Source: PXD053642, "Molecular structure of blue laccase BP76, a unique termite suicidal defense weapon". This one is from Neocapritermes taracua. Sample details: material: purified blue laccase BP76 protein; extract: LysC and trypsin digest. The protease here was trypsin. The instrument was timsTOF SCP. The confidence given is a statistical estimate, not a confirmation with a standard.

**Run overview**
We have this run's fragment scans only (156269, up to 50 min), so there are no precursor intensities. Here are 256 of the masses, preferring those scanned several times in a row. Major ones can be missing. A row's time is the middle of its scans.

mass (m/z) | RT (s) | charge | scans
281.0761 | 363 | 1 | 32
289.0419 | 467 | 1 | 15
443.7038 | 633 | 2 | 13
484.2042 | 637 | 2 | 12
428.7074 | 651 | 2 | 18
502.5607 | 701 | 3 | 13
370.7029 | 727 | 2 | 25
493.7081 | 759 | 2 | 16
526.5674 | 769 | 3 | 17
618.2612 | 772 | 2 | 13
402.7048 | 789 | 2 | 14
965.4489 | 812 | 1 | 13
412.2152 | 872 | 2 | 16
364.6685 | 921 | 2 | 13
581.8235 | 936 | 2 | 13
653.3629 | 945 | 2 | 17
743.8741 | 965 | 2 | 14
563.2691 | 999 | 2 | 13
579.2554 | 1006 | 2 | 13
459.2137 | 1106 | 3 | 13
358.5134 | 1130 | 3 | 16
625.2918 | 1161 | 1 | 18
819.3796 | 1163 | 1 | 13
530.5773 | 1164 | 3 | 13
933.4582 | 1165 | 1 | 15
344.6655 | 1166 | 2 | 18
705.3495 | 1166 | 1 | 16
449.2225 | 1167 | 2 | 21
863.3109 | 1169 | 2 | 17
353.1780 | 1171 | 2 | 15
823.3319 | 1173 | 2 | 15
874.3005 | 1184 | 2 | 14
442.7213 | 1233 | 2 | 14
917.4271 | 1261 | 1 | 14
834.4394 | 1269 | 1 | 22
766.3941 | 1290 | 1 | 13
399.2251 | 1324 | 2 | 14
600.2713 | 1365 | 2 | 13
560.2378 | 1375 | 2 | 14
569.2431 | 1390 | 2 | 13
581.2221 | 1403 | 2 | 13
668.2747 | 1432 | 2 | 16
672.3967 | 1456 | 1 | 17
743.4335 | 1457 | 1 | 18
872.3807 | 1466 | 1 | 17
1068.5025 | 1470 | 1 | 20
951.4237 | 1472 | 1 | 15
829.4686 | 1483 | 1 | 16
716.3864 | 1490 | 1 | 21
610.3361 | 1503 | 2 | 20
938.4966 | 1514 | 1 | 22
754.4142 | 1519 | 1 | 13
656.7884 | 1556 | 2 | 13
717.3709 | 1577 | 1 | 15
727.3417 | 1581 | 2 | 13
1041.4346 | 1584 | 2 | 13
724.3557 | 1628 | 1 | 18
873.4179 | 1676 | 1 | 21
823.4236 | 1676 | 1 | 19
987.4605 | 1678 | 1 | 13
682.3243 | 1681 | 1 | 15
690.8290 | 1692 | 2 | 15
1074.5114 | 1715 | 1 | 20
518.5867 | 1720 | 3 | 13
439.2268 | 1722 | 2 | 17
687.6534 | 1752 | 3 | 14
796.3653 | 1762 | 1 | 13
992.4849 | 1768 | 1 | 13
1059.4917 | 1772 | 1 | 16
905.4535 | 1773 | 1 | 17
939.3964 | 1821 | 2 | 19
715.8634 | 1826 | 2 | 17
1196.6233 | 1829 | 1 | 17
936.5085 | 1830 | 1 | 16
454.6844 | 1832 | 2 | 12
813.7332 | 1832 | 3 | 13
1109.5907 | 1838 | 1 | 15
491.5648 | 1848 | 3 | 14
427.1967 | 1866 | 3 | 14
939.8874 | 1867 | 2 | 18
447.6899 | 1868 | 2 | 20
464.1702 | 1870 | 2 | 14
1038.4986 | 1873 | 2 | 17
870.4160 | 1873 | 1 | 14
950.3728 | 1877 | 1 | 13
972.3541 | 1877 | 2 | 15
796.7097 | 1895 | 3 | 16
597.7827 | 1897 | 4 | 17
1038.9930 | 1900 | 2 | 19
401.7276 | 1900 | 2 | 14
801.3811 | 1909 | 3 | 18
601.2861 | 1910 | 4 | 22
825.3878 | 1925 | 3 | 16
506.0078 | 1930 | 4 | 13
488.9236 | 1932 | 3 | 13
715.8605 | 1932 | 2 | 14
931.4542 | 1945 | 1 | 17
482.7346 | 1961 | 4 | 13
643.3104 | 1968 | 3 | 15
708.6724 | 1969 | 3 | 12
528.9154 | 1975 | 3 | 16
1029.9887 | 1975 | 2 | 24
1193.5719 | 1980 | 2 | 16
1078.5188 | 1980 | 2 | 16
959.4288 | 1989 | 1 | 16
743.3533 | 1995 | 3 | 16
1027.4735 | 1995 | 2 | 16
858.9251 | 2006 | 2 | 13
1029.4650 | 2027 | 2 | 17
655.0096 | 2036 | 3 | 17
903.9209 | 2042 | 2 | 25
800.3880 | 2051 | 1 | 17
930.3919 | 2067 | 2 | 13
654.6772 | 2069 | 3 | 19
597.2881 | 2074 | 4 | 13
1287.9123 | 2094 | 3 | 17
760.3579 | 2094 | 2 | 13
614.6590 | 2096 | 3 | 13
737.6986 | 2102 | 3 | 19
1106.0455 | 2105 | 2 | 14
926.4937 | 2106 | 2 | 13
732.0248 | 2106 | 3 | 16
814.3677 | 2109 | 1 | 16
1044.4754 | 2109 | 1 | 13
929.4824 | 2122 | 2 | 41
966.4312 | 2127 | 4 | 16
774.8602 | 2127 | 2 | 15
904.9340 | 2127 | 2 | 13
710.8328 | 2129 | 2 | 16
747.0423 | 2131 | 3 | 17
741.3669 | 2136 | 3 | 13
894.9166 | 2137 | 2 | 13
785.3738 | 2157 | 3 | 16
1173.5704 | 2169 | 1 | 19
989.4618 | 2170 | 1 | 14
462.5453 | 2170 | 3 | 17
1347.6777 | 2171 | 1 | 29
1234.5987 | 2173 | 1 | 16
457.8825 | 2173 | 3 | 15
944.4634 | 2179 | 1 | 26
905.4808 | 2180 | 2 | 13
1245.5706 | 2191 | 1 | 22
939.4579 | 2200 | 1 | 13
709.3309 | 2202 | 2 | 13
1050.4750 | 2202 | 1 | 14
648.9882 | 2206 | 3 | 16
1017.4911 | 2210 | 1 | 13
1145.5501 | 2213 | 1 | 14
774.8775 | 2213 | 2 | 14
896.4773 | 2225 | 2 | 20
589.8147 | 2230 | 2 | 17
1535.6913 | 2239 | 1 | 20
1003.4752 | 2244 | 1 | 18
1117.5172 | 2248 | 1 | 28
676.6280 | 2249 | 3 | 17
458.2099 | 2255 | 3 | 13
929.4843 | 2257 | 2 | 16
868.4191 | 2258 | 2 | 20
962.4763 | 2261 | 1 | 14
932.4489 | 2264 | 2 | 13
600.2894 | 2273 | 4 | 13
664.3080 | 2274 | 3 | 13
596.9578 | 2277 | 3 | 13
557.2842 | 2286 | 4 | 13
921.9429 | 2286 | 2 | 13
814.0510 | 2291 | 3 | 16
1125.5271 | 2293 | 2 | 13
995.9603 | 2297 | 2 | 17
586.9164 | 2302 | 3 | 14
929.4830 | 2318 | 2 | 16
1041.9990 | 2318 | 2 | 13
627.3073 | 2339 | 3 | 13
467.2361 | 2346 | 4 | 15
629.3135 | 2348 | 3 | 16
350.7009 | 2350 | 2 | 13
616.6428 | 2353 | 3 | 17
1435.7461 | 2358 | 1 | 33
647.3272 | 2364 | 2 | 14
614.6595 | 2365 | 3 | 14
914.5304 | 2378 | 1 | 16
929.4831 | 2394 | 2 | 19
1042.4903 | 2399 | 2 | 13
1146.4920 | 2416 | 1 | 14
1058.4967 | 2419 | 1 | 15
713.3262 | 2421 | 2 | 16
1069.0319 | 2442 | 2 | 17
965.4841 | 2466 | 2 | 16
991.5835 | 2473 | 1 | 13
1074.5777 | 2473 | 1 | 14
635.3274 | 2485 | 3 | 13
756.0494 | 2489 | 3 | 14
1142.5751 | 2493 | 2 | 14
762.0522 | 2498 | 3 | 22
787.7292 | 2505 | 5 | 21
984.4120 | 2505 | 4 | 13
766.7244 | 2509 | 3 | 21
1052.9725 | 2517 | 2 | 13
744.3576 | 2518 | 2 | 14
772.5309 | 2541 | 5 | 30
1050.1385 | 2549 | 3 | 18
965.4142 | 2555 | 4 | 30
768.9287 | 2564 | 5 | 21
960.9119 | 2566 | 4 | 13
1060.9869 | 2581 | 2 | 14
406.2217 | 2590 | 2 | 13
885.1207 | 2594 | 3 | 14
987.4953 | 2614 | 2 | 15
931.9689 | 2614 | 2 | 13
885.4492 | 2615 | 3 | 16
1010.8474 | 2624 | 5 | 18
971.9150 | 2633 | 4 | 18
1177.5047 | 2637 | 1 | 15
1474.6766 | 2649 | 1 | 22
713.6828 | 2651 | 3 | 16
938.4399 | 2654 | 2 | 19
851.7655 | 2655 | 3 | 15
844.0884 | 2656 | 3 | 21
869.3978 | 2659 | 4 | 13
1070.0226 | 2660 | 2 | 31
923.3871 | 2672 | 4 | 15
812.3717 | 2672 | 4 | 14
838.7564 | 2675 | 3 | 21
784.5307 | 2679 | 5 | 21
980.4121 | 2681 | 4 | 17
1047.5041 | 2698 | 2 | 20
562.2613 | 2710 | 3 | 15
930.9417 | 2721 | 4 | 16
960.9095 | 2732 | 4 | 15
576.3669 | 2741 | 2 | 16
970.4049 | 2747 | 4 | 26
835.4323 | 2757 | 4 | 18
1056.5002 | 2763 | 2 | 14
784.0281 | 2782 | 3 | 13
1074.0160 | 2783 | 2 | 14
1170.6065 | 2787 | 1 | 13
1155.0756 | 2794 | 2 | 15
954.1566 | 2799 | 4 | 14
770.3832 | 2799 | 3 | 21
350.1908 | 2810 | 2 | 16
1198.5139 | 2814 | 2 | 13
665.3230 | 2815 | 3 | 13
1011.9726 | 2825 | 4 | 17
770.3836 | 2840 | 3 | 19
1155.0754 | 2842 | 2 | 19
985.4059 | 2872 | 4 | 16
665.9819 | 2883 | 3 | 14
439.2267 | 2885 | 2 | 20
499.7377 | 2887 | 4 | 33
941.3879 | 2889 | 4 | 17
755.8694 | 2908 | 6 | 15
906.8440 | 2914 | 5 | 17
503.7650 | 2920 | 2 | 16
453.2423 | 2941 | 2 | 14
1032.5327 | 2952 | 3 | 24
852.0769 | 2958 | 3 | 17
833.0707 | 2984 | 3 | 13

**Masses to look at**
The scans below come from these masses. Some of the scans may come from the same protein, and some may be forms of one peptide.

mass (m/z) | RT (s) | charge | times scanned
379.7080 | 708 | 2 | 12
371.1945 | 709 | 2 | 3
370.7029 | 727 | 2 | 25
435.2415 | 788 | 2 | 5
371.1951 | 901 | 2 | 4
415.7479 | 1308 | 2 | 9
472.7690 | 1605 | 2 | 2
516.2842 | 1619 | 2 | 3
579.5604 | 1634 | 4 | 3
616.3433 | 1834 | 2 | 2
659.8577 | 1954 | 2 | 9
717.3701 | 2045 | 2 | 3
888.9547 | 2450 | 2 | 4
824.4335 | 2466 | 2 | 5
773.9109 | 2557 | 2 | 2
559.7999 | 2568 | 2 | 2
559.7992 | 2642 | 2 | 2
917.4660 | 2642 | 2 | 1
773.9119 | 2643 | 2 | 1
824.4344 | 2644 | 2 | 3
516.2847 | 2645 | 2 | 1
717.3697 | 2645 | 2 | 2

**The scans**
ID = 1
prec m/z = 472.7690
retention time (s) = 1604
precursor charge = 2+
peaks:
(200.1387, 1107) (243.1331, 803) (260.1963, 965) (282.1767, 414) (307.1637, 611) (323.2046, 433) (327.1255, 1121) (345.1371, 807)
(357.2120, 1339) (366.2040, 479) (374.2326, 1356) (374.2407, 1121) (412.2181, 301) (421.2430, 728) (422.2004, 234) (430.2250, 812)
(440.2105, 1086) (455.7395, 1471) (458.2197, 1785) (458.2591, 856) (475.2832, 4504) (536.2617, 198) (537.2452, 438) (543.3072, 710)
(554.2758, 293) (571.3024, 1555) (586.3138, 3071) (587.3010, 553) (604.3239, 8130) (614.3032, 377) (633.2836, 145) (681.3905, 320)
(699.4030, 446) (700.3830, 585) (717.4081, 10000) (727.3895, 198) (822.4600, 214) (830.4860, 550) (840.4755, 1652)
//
Explained peaks:
ion	m/z
y2 +LK	260.1963
y3 +N	374.2407
y4 +T	475.2832
y5 +E	604.3239
y6 +L	717.4081
y7 +L	830.4860
b5	571.3024
y3-NH3	357.2120
y4-NH3	458.2591
y5-H2O	586.3138
y5-NH3	587.3010
y6-H2O	699.4030
y6-NH3	700.3830
b3-H2O	323.2046
b5-NH3	554.2758
a2	200.1387
a5	543.3072
LE internal	243.1331
ETN-H2O internal	327.1255
ETN internal	345.1371
LETN internal	458.2197
Suggested sequence: NLLETNLK
How sure: 99%

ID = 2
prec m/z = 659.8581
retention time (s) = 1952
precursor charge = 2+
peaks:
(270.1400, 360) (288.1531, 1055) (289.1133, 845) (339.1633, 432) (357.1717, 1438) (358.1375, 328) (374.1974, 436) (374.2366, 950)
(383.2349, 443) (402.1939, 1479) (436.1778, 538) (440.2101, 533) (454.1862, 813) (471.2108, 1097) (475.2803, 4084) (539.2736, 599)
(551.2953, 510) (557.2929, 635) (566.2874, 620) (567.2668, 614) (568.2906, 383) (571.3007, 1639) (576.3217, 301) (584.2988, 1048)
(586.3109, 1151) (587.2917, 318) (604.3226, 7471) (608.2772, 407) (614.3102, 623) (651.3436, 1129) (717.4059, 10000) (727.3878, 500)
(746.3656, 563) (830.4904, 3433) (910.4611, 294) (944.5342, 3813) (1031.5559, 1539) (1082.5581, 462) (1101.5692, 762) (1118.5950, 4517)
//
Relative to scan 1, this peptide measures about 374.18 Da heavier. Recurring here: that scan's y3, y4, y5, y6 and y7.
Explained peaks:
ion	m/z
y3 +NLK	374.2366
y4 +T	475.2803
y5 +E	604.3226
y6 +L	717.4059
y7 +L	830.4904
y8 +N	944.5342
y9 +S	1031.5559
y10 +S	1118.5950
b3 +SIS	288.1531
y5-H2O	586.3109
y5-NH3	587.2917
y10-NH3	1101.5692
y10-NH3 2+	551.2953
b3-H2O	270.1400
b4-H2O	357.1717
b5-H2O	471.2108
b6-H2O	584.2988
p-NH3 2+	651.3436
SSN internal	289.1133
ISSN internal	402.1939
Suggested sequence: SISSNLLETNLK
How sure: 99%

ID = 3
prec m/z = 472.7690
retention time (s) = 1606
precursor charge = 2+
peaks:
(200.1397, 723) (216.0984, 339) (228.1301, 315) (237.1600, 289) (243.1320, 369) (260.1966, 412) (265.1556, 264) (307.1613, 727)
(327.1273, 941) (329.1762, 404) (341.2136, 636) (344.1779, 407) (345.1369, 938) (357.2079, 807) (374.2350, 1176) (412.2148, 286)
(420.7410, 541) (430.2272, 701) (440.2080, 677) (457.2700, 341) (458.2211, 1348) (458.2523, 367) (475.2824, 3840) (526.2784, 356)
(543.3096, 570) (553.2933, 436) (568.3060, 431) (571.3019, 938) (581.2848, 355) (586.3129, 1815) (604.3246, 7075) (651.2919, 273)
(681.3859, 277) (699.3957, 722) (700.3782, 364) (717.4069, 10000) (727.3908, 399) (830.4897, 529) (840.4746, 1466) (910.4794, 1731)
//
Same precursor as scan 1 and at about the same time. The peaks in common include that scan's b5, y2, y3, y4, y5, y6 and y7.
Explained peaks:
ion	m/z
y2 +LK	260.1966
y3 +N	374.2350
y4 +T	475.2824
y5 +E	604.3246
y6 +L	717.4069
y7 +L	830.4897
b2 +NL	228.1301
b3 +L	341.2136
b5 +ET	571.3019
y3-NH3	357.2079
y4-H2O	457.2700
y4-NH3	458.2523
y5-H2O	586.3129
y6-H2O	699.3957
y6-NH3	700.3782
b5-H2O	553.2933
a2	200.1397
a5	543.3096
LE internal	243.1320
ETN-H2O internal	327.1273
TNL internal	329.1762
LET internal	344.1779
ETN internal	345.1369
LETN internal	458.2211
Suggested sequence: NLLETNLK
How sure: 99%

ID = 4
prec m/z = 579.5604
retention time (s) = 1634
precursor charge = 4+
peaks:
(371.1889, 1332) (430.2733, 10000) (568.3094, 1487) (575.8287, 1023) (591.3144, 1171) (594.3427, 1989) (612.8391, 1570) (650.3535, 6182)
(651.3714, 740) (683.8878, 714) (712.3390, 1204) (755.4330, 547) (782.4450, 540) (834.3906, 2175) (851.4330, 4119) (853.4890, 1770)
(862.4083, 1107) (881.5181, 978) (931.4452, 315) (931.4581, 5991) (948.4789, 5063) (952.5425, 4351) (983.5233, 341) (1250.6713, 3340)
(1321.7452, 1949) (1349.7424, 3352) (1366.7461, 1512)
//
Explained peaks:
ion	m/z
y4	430.2733
y6 +GY	650.3535
y8 +SN	851.4330
y9 +P	948.4789
b9	983.5233
y8-NH3	834.3906
y9-NH3	931.4581
b12-H2O	1250.6713
b13-H2O	1349.7424
Suggested sequence: QSSLPARKDTIAVPSNGYAAIR
How sure: 60%

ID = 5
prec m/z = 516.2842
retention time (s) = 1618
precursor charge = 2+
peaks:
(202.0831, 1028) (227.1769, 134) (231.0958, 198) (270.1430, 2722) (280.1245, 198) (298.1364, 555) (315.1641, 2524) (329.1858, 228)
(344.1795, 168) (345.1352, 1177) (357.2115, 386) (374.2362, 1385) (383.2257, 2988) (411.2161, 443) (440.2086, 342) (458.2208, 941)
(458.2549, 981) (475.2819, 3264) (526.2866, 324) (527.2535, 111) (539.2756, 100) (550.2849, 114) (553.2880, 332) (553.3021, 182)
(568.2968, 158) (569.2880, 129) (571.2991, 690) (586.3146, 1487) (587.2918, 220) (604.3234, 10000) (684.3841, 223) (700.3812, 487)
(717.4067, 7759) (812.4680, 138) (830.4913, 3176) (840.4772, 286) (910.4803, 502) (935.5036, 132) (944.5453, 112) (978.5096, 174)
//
Against scan 1, this peptide measures about 87.03 Da heavier. Shared peaks include scan 1's y3, y4, y5, y6 and y7.
Explained peaks:
ion	m/z
y3 +NLK	374.2362
y4 +T	475.2819
y5 +E	604.3234
y6 +L	717.4067
y7 +L	830.4913
y8 +N	944.5453
b2 +SN	202.0831
b3 +L	315.1641
y3-NH3	357.2115
y4-NH3	458.2549
y5-H2O	586.3146
y5-NH3	587.2918
y6-NH3	700.3812
b3-NH3	298.1364
b4-NH3	411.2161
b5-H2O	539.2756
ET internal	231.0958
LET internal	344.1795
ETN internal	345.1352
LETN internal	458.2208
Suggested sequence: SNLLETNLK
How sure: 99%

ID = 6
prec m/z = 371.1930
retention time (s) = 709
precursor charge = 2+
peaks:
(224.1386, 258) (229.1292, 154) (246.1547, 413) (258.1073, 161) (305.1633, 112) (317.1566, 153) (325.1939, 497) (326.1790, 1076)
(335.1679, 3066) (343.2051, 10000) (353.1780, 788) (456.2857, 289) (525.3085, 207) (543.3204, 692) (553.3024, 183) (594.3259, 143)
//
Explained peaks:
ion	m/z
y2 +AR	246.1547
y3 +P	343.2051
y4 +L	456.2857
y5 +S	543.3204
y2-NH3	229.1292
y3-NH3	326.1790
y5-H2O	525.3085
a3	258.1073
Suggested sequence: [Gln->pyro-Glu]-QSSLPAR
How sure: 99%

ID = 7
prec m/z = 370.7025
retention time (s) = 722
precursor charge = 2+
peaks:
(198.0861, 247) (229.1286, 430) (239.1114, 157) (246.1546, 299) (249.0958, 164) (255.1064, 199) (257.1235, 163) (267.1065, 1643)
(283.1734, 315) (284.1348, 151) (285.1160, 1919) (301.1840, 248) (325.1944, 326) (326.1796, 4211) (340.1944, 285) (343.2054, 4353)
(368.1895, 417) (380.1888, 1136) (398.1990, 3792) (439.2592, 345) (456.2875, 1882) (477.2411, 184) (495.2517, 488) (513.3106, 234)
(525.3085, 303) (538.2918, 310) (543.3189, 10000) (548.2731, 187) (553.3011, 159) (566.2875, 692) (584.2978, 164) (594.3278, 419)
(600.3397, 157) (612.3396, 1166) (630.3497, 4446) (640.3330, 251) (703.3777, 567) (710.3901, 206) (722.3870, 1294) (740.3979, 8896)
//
Against scan 6, the neutral mass is about 0.98 Da lighter. Recurring here: that scan's y2, y3, y4 and y5.
Explained peaks:
ion	m/z
y2 +AR	246.1546
y3 +P	343.2054
y4 +L	456.2875
y5 +S	543.3189
y6 +S[Dehydrated]	612.3396
b2 +QS[Dehydrated]	198.0861
b3 +S	285.1160
b4 +L	398.1990
b5 +P	495.2517
b6 +A	566.2875
y2-NH3	229.1286
y3-H2O	325.1944
y3-NH3	326.1796
y4-NH3	439.2592
y5-H2O	525.3085
y6-H2O	594.3278
b3-H2O	267.1065
b4-H2O	380.1888
b5-H2O	477.2411
b6-H2O	548.2731
a3	257.1235
a6	538.2918
p	740.3979
Suggested sequence: QS[Dehydrated]SLPAR
How sure: 80%

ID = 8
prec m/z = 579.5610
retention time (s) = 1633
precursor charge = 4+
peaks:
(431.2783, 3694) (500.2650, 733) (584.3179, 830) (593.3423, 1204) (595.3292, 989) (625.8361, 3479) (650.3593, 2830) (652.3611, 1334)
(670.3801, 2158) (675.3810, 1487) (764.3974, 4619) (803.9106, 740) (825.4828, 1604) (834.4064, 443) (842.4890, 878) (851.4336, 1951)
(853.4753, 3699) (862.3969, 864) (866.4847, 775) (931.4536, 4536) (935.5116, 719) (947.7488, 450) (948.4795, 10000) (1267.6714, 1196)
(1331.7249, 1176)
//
Explained peaks:
ion	m/z
y5	593.3423
y6 +G	650.3593
y7 +N	764.3974
y8 +S	851.4336
y9 +P	948.4795
y16 2+	866.4847
y8-NH3	834.4064
y9-NH3	931.4536
b12-H2O 2+	625.8361
b13-H2O 2+	675.3810
Suggested sequence: QSSLPARKDTIAVPSNGYAAIR
How sure: 90%

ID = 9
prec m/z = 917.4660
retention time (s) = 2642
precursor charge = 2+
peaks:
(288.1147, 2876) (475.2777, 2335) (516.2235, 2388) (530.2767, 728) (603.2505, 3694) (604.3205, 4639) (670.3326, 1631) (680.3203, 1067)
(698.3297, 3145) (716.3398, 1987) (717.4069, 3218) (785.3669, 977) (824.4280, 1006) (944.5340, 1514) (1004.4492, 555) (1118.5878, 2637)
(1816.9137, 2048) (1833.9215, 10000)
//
Relative to scan 2, the neutral mass is about 515.22 Da heavier. Recurring here: that scan's y4, y5, y6, y8 and y10.
Explained peaks:
ion	m/z
y4	475.2777
y5 +E	604.3205
y6 +L	717.4069
y8 +NL	944.5340
y10 +SS	1118.5878
y15 2+	824.4280
b3 +GET	288.1147
b5 +LD	516.2235
b6 +S	603.2505
b7 +I	716.3398
b10 +SSN	1004.4492
b7-H2O	698.3297
b8-H2O	785.3669
p	1833.9215
Suggested sequence: GETLDSISSNLLETNLK
How sure: 99%

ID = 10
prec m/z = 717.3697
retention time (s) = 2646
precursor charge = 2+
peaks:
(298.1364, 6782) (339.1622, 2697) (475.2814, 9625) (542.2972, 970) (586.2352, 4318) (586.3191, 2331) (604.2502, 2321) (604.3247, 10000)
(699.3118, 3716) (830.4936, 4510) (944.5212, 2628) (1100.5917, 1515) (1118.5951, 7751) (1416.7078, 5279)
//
Relative to scan 2, the neutral mass is about 115.02 Da heavier. Recurring here: scan 2's y4, y5, y7, y8 and y10.
Explained peaks:
ion	m/z
y4	475.2814
y5 +E	604.3247
y7 +LL	830.4936
y8 +N	944.5212
y10 +SS	1118.5951
b6	604.2502
y5-H2O	586.3191
y10-H2O	1100.5917
b3-H2O	298.1364
b6-H2O	586.2352
b7-H2O	699.3118
Suggested sequence: DSISSNLLETNLK
How sure: 90%

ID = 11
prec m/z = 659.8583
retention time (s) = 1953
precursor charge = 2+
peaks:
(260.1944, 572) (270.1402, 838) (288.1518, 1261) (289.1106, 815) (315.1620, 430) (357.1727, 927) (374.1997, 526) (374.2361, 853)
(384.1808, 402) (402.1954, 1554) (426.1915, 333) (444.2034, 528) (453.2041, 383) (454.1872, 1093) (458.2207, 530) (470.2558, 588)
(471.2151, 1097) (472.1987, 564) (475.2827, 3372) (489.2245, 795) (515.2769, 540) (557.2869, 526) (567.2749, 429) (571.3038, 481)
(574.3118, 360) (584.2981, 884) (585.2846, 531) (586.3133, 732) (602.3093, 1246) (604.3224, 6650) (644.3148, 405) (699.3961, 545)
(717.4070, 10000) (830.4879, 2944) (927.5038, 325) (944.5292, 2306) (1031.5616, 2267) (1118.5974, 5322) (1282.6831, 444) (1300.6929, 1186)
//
The same precursor as scan 2 and at about the same time. Recurring here: that scan's y3, y4, y5, y6, y7, y8, y9 and y10.
Explained peaks:
ion	m/z
y2 +LK	260.1944
y3 +N	374.2361
y4 +T	475.2827
y5 +E	604.3224
y6 +L	717.4070
y7 +L	830.4879
y8 +N	944.5292
y9 +S	1031.5616
y10 +S	1118.5974
b3 +SIS	288.1518
b5 +SN	489.2245
b6 +L	602.3093
y5-H2O	586.3133
y6-H2O	699.3961
y8-NH3	927.5038
b3-H2O	270.1402
b4-H2O	357.1727
b5-H2O	471.2151
b5-NH3	472.1987
b6-H2O	584.2981
b6-NH3	585.2846
a6	574.3118
SSN internal	289.1106
SNL internal	315.1620
ISSN internal	402.1954
LETN internal	458.2207
NLLE internal	470.2558
Suggested sequence: SISSNLLETNLK
How sure: 99%

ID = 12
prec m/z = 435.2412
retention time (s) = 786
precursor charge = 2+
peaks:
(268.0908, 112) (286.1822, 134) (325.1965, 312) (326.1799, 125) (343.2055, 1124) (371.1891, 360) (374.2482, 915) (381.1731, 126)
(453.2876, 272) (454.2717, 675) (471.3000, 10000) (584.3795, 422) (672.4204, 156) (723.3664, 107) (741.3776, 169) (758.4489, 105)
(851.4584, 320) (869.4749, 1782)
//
Against scan 6, the neutral mass is about 128.10 Da heavier. Shifted by that mass: that scan's y2 to 374.2482 (y3 here), y3 to 471.3000 (y4 here), y4 to 584.3795 (y5 here).
Explained peaks:
ion	m/z
y3 +ARK	374.2482
y4 +P	471.3000
y5 +L	584.3795
y7 +SS	758.4489
b7	723.3664
y2-NH3	286.1822
y4-H2O	453.2876
y4-NH3	454.2717
b3-H2O	268.0908
b4-H2O	381.1731
p	869.4749
PAR internal	325.1965
Suggested sequence: [Gln->pyro-Glu]-QSSLPARK
How sure: 99%

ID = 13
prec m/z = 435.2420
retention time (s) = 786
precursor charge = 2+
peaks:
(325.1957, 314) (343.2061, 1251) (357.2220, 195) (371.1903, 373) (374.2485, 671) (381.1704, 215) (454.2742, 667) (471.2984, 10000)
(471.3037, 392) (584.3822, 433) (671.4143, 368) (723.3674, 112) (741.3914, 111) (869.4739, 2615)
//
Same precursor as scan 12 and at about the same time. Shared peaks include scan 12's b7, y3, y4 and y5.
Explained peaks:
ion	m/z
y3 +ARK	374.2485
y4 +P	471.3037
y5 +L	584.3822
y6 +S	671.4143
b7	723.3674
y3-NH3	357.2220
y4-NH3	454.2742
b4-H2O	381.1704
p	869.4739
Suggested sequence: [Gln->pyro-Glu]-QSSLPARK
How sure: 99%

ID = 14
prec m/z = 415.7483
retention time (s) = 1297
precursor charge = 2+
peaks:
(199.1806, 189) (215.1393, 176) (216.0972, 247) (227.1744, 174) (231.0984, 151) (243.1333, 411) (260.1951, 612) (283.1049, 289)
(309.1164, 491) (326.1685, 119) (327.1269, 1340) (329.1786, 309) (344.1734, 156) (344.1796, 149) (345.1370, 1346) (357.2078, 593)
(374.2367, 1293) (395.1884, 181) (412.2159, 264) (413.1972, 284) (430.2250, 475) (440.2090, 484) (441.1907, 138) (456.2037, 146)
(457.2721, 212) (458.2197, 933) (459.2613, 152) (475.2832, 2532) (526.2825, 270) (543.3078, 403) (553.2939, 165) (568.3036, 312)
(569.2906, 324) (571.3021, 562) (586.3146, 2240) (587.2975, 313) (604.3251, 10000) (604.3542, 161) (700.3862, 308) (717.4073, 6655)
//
Compared with scan 1, the neutral mass is about 114.04 Da lighter. The peaks in common include scan 1's y2, y3, y4, y5 and y6.
Explained peaks:
ion	m/z
y2 +LK	260.1951
y3 +N	374.2367
y4 +T	475.2832
y5 +E	604.3251
y6 +L	717.4073
b2 +LL	227.1744
b5 +ETN	571.3021
y3-NH3	357.2078
y4-H2O	457.2721
y5-H2O	586.3146
y5-NH3	587.2975
y6-NH3	700.3862
b5-H2O	553.2939
a2	199.1806
a5	543.3078
LE-CO internal	215.1393
TN internal	216.0972
LE internal	243.1333
LET-H2O internal	326.1685
ETN-H2O internal	327.1269
TNL internal	329.1786
LET internal	344.1796
ETN internal	345.1370
LETN internal	458.2197
Suggested sequence: LLETNLK
How sure: 99%

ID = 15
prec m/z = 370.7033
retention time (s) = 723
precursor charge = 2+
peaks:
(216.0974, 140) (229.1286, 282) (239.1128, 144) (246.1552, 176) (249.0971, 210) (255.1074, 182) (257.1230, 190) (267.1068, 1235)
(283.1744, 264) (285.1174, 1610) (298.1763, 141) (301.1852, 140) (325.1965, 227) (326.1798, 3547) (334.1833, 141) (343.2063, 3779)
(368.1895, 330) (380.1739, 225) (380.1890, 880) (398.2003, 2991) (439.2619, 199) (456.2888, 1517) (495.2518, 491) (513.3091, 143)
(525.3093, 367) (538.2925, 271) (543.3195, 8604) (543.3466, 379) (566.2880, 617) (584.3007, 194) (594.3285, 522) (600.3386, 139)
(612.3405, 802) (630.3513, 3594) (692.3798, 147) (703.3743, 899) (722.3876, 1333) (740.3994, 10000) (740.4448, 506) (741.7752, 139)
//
Compared with scan 6, this peptide measures about 0.98 Da lighter. The peaks in common include scan 6's y2, y3, y4 and y5.
Explained peaks:
ion	m/z
y2 +AR	246.1552
y3 +P	343.2063
y4 +L	456.2888
y5 +S	543.3195
y6 +S[Dehydrated]	612.3405
b3 +QS[Dehydrated]S	285.1174
b4 +L	398.2003
b5 +P	495.2518
b6 +A	566.2880
y2-NH3	229.1286
y3-H2O	325.1965
y3-NH3	326.1798
y4-NH3	439.2619
y5-H2O	525.3093
y6-H2O	594.3285
b3-H2O	267.1068
b4-H2O	380.1890
a3	257.1230
a6	538.2925
p	740.3994
Suggested sequence: QS[Dehydrated]SLPAR
How sure: 75%

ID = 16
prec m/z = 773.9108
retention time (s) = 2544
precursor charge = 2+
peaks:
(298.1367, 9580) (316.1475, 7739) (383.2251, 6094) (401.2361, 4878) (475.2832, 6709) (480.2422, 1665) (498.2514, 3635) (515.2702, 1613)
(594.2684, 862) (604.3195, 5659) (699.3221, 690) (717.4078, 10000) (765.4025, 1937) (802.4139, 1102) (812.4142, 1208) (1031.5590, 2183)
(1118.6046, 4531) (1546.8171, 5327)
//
Against scan 10, the neutral mass is about 113.08 Da heavier. The peaks in common include scan 10's y4, y5 and y10.
Explained peaks:
ion	m/z
y4	475.2832
y5 +E	604.3195
y6 +L	717.4078
y9 +SNL	1031.5590
y10 +S	1118.6046
b3 +LDS	316.1475
b3-H2O	298.1367
b5-H2O	498.2514
b7-H2O	699.3221
b8-H2O	812.4142
p-NH3 2+	765.4025
p	1546.8171
Suggested sequence: LDSISSNLLETNLK
How sure: 90%

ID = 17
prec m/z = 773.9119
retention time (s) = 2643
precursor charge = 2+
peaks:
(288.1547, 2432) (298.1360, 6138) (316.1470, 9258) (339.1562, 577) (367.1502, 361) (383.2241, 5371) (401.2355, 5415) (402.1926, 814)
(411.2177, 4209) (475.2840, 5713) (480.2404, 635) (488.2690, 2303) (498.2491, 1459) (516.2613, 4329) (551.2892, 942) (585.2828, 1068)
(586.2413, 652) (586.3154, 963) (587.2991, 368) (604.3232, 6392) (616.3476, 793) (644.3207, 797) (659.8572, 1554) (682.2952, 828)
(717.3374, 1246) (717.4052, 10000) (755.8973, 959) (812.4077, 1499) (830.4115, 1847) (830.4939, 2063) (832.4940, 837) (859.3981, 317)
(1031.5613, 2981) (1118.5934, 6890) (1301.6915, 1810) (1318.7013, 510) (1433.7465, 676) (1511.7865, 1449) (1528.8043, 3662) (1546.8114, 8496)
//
The same precursor as scan 16, but 2 min later. Shared peaks include scan 16's b3, y4, y5, y6, y9 and y10.
Explained peaks:
ion	m/z
y4	475.2840
y5 +E	604.3232
y6 +L	717.4052
y7 +L	830.4939
y9 +SN	1031.5613
y10 +S	1118.5934
y11 2+ +I	616.3476
y12 +S	1318.7013
y12 2+	659.8572
y13 +D	1433.7465
b3 +LDS	316.1470
b5 +IS	516.2613
b7 +SN	717.3374
b8 +L	830.4115
y5-H2O	586.3154
y5-NH3	587.2991
y10-NH3 2+	551.2892
y12-NH3	1301.6915
b3-H2O	298.1360
b4-H2O	411.2177
b5-H2O	498.2491
b6-H2O	585.2828
b8-H2O	812.4077
a3	288.1547
a5	488.2690
p	1546.8114
ISSN internal	402.1926
Suggested sequence: LDSISSNLLETNLK
How sure: 99%

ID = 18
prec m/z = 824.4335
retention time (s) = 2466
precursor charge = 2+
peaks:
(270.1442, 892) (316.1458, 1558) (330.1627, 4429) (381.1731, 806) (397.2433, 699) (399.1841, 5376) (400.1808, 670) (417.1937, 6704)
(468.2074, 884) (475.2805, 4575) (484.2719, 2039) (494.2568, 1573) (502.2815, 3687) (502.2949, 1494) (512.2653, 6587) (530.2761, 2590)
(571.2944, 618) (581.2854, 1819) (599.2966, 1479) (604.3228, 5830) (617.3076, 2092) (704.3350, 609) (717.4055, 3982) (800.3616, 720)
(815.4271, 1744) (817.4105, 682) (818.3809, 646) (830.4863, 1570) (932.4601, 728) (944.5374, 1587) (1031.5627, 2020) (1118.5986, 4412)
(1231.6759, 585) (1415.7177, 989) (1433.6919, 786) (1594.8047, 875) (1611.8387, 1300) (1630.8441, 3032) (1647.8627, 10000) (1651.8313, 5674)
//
Compared with scan 17, the neutral mass is about 101.04 Da heavier. The peaks in common include that scan's y4, y5, y6, y7, y9 and y10. Shifted by that mass: that scan's b3 to 417.1937 (b4 here), b5 to 617.3076 (b6 here), b7 to 818.3809 (b8 here).
Explained peaks:
ion	m/z
y4	475.2805
y5 +E	604.3228
y6 +L	717.4055
y7 +L	830.4863
y8 +N	944.5374
y9 +S	1031.5627
y10 +S	1118.5986
y11 +I	1231.6759
b3 +TLD	330.1627
b4 +S	417.1937
b5 +I	530.2761
b6 +S	617.3076
b7 +S	704.3350
b8 +N	818.3809
y13-H2O	1415.7177
b4-H2O	399.1841
b5-H2O	512.2653
b6-H2O	599.2966
a5	502.2815
p-H2O 2+	815.4271
p	1647.8627
LDS internal	316.1458
Suggested sequence: TLDSISSNLLETNLK
How sure: 99%

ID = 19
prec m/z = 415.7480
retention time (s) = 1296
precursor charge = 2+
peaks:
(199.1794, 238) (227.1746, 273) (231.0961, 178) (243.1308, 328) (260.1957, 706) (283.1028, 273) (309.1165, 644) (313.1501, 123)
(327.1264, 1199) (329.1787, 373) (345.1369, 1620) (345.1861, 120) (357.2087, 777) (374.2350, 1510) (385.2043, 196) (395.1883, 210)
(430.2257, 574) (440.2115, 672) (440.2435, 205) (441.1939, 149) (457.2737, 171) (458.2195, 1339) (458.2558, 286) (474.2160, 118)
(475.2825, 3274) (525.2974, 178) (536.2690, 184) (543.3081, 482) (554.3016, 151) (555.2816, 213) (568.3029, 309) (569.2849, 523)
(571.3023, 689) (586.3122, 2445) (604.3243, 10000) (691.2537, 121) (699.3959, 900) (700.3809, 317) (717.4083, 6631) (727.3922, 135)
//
Same precursor as scan 14 and at about the same time. The peaks in common include scan 14's b2, b5, y2, y3, y4, y5 and y6.
Explained peaks:
ion	m/z
y2 +LK	260.1957
y3 +N	374.2350
y4 +T	475.2825
y5 +E	604.3243
y6 +L	717.4083
b2 +LL	227.1746
b5 +ETN	571.3023
y3-NH3	357.2087
y4-H2O	457.2737
y4-NH3	458.2558
y5-H2O	586.3122
y6-H2O	699.3959
y6-NH3	700.3809
a2	199.1794
a5	543.3081
ET internal	231.0961
LE internal	243.1308
ETN-H2O internal	327.1264
TNL internal	329.1787
ETN internal	345.1369
LETN internal	458.2195
Suggested sequence: LLETNLK
How sure: 99%

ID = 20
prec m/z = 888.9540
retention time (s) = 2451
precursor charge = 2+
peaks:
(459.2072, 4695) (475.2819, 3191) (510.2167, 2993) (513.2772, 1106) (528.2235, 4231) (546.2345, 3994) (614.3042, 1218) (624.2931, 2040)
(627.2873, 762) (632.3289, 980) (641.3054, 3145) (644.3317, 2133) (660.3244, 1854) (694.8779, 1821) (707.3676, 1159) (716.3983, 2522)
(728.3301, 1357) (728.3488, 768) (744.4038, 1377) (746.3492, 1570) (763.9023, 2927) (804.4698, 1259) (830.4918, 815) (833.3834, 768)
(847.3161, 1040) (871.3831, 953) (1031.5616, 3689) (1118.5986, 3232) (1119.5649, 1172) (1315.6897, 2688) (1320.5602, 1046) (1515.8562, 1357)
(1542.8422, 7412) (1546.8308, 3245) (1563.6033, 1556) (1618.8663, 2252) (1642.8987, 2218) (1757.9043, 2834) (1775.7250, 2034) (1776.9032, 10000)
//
Relative to scan 9, the neutral mass is about 57.02 Da lighter. The peaks in common include scan 9's y4 and y10. Moved by the same mass: that scan's b5 to 459.2072 (b4 here), b6 to 546.2345 (b5 here).
Explained peaks:
ion	m/z
y4	475.2819
y7 +LLE	830.4918
y9 +SN	1031.5616
y10 +S	1118.5986
y14	1546.8308
b4	459.2072
b5 +S	546.2345
b7 +IS	746.3492
b8 +S	833.3834
b5-H2O	528.2235
b6-H2O	641.3054
b7-H2O	728.3488
p	1776.9032
Suggested sequence: ETLDSISSNLLETNLK
How sure: 99%

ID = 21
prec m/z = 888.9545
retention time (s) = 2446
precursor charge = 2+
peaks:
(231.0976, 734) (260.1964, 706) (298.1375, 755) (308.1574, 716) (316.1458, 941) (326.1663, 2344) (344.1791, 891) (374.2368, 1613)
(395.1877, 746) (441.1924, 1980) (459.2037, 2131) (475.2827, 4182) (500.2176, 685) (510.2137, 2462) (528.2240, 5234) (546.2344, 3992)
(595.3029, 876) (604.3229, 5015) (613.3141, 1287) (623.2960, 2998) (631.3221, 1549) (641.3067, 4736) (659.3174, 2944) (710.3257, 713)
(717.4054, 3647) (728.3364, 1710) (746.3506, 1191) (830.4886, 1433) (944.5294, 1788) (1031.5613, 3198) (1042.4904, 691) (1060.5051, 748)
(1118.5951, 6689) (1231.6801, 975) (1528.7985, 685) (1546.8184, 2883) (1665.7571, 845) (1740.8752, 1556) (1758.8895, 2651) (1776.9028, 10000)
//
Same precursor as scan 20 and at about the same time. The peaks in common include that scan's b4, b5, b7, y4, y7, y9, y10 and y14.
Explained peaks:
ion	m/z
y2 +LK	260.1964
y3 +N	374.2368
y4 +T	475.2827
y5 +E	604.3229
y6 +L	717.4054
y7 +L	830.4886
y8 +N	944.5294
y9 +S	1031.5613
y10 +S	1118.5951
y11 +I	1231.6801
y14 +LDS	1546.8184
b2 +ET	231.0976
b3 +L	344.1791
b4 +D	459.2037
b5 +S	546.2344
b6 +I	659.3174
b7 +S	746.3506
b10 +SNL	1060.5051
y14-H2O	1528.7985
b3-H2O	326.1663
b4-H2O	441.1924
b5-H2O	528.2240
b6-H2O	641.3067
b7-H2O	728.3364
b10-H2O	1042.4904
a6	631.3221
p	1776.9028
LDS-H2O internal	298.1375
LDS internal	316.1458
Suggested sequence: ETLDSISSNLLETNLK
How sure: 99%

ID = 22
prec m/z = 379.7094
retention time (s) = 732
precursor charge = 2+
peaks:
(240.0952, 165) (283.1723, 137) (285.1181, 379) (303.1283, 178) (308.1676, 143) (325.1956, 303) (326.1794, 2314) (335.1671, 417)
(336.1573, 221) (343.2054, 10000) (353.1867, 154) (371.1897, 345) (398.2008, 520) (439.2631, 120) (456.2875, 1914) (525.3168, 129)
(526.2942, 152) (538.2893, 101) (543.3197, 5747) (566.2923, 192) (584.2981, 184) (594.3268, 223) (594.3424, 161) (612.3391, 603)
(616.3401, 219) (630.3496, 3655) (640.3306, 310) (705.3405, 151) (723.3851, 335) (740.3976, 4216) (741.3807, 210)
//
Against scan 6, this peptide measures about 17.03 Da heavier. The peaks in common include that scan's y3, y4 and y5.
Explained peaks:
ion	m/z
y3 +PAR	343.2054
y4 +L	456.2875
y5 +S	543.3197
y6 +S	630.3496
b3 +QSS	303.1283
b6 +LPA	584.2981
y3-H2O	325.1956
y3-NH3	326.1794
y4-NH3	439.2631
y5-NH3	526.2942
y6-H2O	612.3391
b3-H2O	285.1181
b4-H2O	398.2008
b6-H2O	566.2923
Suggested sequence: QSSLPAR
How sure: 99%

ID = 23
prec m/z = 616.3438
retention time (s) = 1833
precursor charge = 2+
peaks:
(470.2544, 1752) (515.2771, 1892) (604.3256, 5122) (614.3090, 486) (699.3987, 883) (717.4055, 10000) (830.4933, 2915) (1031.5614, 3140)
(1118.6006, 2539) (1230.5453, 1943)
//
Relative to scan 2, this peptide measures about 87.03 Da lighter. The peaks in common include scan 2's y5, y6, y7, y9 and y10.
Explained peaks:
ion	m/z
y5	604.3256
y6 +L	717.4055
y7 +L	830.4933
y9 +SN	1031.5614
y10 +S	1118.6006
b5	515.2771
y6-H2O	699.3987
NLLE internal	470.2544
Suggested sequence: ISSNLLETNLK
How sure: 99%

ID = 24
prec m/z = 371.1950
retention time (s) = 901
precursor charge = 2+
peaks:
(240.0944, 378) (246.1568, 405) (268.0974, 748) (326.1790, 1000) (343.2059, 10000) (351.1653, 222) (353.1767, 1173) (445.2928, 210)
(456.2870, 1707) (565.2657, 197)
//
Same precursor as scan 6, but 3 min later. The peaks in common include scan 6's y2, y3 and y4.
Explained peaks:
ion	m/z
y2 +AR	246.1568
y3 +P	343.2059
y4 +L	456.2870
y3-NH3	326.1790
b3-H2O	268.0974
Suggested sequence: [Gln->pyro-Glu]-QSSLPAR
How sure: 98%

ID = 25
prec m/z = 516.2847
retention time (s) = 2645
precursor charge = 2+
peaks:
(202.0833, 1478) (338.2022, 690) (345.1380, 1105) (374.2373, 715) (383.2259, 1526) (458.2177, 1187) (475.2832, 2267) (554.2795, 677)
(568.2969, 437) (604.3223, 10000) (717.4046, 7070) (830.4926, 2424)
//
Same precursor as scan 5, but 17 min later. Recurring here: that scan's b2, y3, y4, y5, y6 and y7.
Explained peaks:
ion	m/z
y3 +NLK	374.2373
y4 +T	475.2832
y5 +E	604.3223
y6 +L	717.4046
y7 +L	830.4926
b2 +SN	202.0833
ETN internal	345.1380
LETN internal	458.2177
Suggested sequence: SNLLETNLK
How sure: 99%

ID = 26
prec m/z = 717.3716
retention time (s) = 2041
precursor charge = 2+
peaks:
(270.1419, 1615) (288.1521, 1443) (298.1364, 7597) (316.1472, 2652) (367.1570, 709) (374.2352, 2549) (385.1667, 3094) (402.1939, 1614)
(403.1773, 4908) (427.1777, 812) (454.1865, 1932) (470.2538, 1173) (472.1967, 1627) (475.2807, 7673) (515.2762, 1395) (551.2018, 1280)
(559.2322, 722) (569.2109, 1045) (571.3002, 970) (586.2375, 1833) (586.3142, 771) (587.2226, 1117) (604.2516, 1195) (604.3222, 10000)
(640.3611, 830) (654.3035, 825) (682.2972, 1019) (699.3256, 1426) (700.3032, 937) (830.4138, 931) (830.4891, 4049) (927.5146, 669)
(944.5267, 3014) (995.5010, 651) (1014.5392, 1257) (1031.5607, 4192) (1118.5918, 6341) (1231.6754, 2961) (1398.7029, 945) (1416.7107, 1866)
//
Same precursor as scan 10, but 10 min earlier. The peaks in common include scan 10's b6, y4, y5, y7, y8 and y10.
Explained peaks:
ion	m/z
y3 +NLK	374.2352
y4 +T	475.2807
y5 +E	604.3222
y7 +LL	830.4891
y8 +N	944.5267
y9 +S	1031.5607
y10 +S	1118.5918
y11 +I	1231.6754
b3 +DSI	316.1472
b4 +S	403.1773
b6 +SN	604.2516
b8 +LL	830.4138
y5-H2O	586.3142
y9-NH3	1014.5392
b3-H2O	298.1364
b4-H2O	385.1667
b5-H2O	472.1967
b6-H2O	586.2375
b6-NH3	587.2226
b7-H2O	699.3256
b7-NH3	700.3032
a3	288.1521
ISSN internal	402.1939
NLLE internal	470.2538
Suggested sequence: DSISSNLLETNLK
How sure: 99%

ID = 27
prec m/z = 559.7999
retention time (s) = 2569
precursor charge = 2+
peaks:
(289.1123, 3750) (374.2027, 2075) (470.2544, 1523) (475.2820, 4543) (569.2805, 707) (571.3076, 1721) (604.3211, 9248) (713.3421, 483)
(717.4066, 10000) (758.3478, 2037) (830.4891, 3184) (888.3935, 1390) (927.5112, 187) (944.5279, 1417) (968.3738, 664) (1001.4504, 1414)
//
Relative to scan 25, the neutral mass is about 87.03 Da heavier. Shared peaks include that scan's y4, y5, y6 and y7. Shifted by that mass: that scan's b2 to 289.1123 (b3 here).
Explained peaks:
ion	m/z
y4	475.2820
y5 +E	604.3211
y6 +L	717.4066
y7 +L	830.4891
y8 +N	944.5279
b3 +SSN	289.1123
y8-NH3	927.5112
NLLE internal	470.2544
Suggested sequence: SSNLLETNLK
How sure: 99%

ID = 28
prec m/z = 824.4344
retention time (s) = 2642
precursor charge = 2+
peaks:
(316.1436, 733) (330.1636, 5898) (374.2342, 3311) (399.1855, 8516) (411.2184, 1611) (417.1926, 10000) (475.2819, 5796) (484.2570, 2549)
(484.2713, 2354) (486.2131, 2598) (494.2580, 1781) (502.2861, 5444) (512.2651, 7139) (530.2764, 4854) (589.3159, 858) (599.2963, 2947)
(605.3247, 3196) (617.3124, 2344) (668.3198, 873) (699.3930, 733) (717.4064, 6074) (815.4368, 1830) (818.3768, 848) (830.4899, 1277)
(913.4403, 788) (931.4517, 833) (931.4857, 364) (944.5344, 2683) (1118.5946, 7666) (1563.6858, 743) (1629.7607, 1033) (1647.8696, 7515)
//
Same precursor as scan 18, but 3 min later. Recurring here: that scan's b5, b6, b8, y4, y6, y7, y8 and y10.
Explained peaks:
ion	m/z
y3 +NLK	374.2342
y4 +T	475.2819
y6 +LE	717.4064
y7 +L	830.4899
y8 +N	944.5344
y10 +SS	1118.5946
b3 +TLD	330.1636
b4 +S	417.1926
b5 +I	530.2764
b6 +S	617.3124
b8 +SN	818.3768
b9 +L	931.4517
y6-H2O	699.3930
b4-H2O	399.1855
b5-H2O	512.2651
b6-H2O	599.2963
b9-H2O	913.4403
a6	589.3159
p-H2O 2+	815.4368
p	1647.8696
Suggested sequence: TLDSISSNLLETNLK
How sure: 99%

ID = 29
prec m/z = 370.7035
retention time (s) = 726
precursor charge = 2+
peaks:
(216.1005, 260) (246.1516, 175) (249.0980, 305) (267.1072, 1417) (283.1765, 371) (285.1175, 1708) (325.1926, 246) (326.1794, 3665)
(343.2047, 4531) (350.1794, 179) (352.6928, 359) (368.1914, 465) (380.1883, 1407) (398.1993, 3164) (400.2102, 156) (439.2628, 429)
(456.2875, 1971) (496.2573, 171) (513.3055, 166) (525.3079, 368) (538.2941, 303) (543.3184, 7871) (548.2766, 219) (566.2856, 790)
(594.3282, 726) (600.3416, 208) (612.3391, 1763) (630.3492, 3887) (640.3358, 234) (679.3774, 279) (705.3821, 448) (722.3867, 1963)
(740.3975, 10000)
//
Explained peaks: nothing assigned
Suggested sequence: unassigned

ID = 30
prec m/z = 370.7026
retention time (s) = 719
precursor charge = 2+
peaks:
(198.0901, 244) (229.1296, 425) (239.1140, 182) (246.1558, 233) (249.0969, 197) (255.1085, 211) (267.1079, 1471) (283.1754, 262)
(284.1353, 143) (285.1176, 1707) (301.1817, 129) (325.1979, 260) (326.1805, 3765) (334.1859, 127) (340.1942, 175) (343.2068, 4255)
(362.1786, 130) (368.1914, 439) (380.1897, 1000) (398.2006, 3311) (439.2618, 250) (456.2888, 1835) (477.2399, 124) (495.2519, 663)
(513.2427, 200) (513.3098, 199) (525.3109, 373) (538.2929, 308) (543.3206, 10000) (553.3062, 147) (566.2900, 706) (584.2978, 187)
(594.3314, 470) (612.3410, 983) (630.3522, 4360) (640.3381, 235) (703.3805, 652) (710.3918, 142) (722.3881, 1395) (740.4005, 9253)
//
Relative to scan 22, this peptide measures about 18.01 Da lighter. The peaks in common include scan 22's y3, y4 and y5. Shifted by that mass: that scan's b3 to 285.1176, b6 to 566.2900, y6 to 612.3410.
Explained peaks:
ion	m/z
y2 +AR	246.1558
y3 +P	343.2068
y4 +L	456.2888
y5 +S	543.3206
y6 +S[Dehydrated]	612.3410
b3 +QS[Dehydrated]S	285.1176
b4 +L	398.2006
b5 +P	495.2519
b6 +A	566.2900
y2-NH3	229.1296
y3-H2O	325.1979
y3-NH3	326.1805
y4-NH3	439.2618
y5-H2O	525.3109
y6-H2O	594.3314
b3-H2O	267.1079
b4-H2O	380.1897
b5-H2O	477.2399
a6	538.2929
p	740.4005
Suggested sequence: QS[Dehydrated]SLPAR
How sure: 80%

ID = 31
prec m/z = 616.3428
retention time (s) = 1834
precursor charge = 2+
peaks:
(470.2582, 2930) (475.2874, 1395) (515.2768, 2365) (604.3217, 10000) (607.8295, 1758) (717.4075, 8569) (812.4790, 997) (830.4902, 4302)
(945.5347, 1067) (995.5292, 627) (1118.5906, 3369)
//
Same precursor as scan 23 and at about the same time. Recurring here: scan 23's b5, y5, y6, y7 and y10.
Explained peaks:
ion	m/z
y4	475.2874
y5 +E	604.3217
y6 +L	717.4075
y7 +L	830.4902
y10 +SSN	1118.5906
b5	515.2768
y7-H2O	812.4790
p-NH3 2+	607.8295
NLLE internal	470.2582
Suggested sequence: ISSNLLETNLK
How sure: 99%

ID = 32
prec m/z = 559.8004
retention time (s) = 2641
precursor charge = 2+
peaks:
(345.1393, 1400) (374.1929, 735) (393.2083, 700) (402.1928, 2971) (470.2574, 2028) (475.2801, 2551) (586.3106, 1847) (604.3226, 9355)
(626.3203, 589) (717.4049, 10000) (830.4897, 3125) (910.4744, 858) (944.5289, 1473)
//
Same precursor as scan 27. Recurring here: scan 27's y4, y5, y6, y7 and y8.
Explained peaks:
ion	m/z
y4	475.2801
y5 +E	604.3226
y6 +L	717.4049
y7 +L	830.4897
y8 +N	944.5289
b4	402.1928
y5-H2O	586.3106
NLLE internal	470.2574
Suggested sequence: SSNLLETNLK
How sure: 99%

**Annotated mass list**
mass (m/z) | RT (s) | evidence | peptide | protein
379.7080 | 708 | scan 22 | QSSLPAR | Laccase BP76 (A0A0S3AND7)
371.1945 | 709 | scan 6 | [Gln->pyro-Glu]-QSSLPAR | Laccase BP76 (A0A0S3AND7)
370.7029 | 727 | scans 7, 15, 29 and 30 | QS[Dehydrated]SLPAR (uncertain) | Laccase BP76 (A0A0S3AND7), if the peptide is right
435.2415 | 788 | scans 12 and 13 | [Gln->pyro-Glu]-QSSLPARK | Laccase BP76 (A0A0S3AND7)
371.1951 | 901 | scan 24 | [Gln->pyro-Glu]-QSSLPAR | Laccase BP76 (A0A0S3AND7)
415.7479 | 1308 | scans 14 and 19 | LLETNLK | Laccase BP76 (A0A0S3AND7)
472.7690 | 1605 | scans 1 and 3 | NLLETNLK | Laccase BP76 (A0A0S3AND7)
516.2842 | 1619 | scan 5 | SNLLETNLK | Laccase BP76 (A0A0S3AND7)
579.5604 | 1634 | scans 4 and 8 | QSSLPARKDTIAVPSNGYAAIR | Laccase BP76 (A0A0S3AND7)
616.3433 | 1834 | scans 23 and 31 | ISSNLLETNLK | Laccase BP76 (A0A0S3AND7)
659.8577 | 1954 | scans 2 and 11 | SISSNLLETNLK | Laccase BP76 (A0A0S3AND7)
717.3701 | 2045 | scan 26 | DSISSNLLETNLK | Laccase BP76 (A0A0S3AND7)
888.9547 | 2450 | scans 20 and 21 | ETLDSISSNLLETNLK | Laccase BP76 (A0A0S3AND7)
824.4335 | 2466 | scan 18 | TLDSISSNLLETNLK | Laccase BP76 (A0A0S3AND7)
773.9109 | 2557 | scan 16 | LDSISSNLLETNLK | Laccase BP76 (A0A0S3AND7)
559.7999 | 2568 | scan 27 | SSNLLETNLK | Laccase BP76 (A0A0S3AND7)
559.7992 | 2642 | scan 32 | SSNLLETNLK | Laccase BP76 (A0A0S3AND7)
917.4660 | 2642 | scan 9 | GETLDSISSNLLETNLK | Laccase BP76 (A0A0S3AND7)
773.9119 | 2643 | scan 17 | LDSISSNLLETNLK | Laccase BP76 (A0A0S3AND7)
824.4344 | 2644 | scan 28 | TLDSISSNLLETNLK | Laccase BP76 (A0A0S3AND7)
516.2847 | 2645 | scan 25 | SNLLETNLK | Laccase BP76 (A0A0S3AND7)
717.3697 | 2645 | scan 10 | DSISSNLLETNLK | Laccase BP76 (A0A0S3AND7)

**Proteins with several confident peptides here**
- Scans 1, 2, 3, 5, 6, 8, 9, 10, 11, 12, 13, 14, 16, 17, 18, 19, 20, 21, 22, 23, 24, 25, 26, 27, 28, 31 and 32: 14 peptides of Laccase BP76 (A0A0S3AND7, Neocapritermes taracua). These scans cover residues 563-601 of its 657 residues. Scans 4, 7, 15 and 30 may belong here too.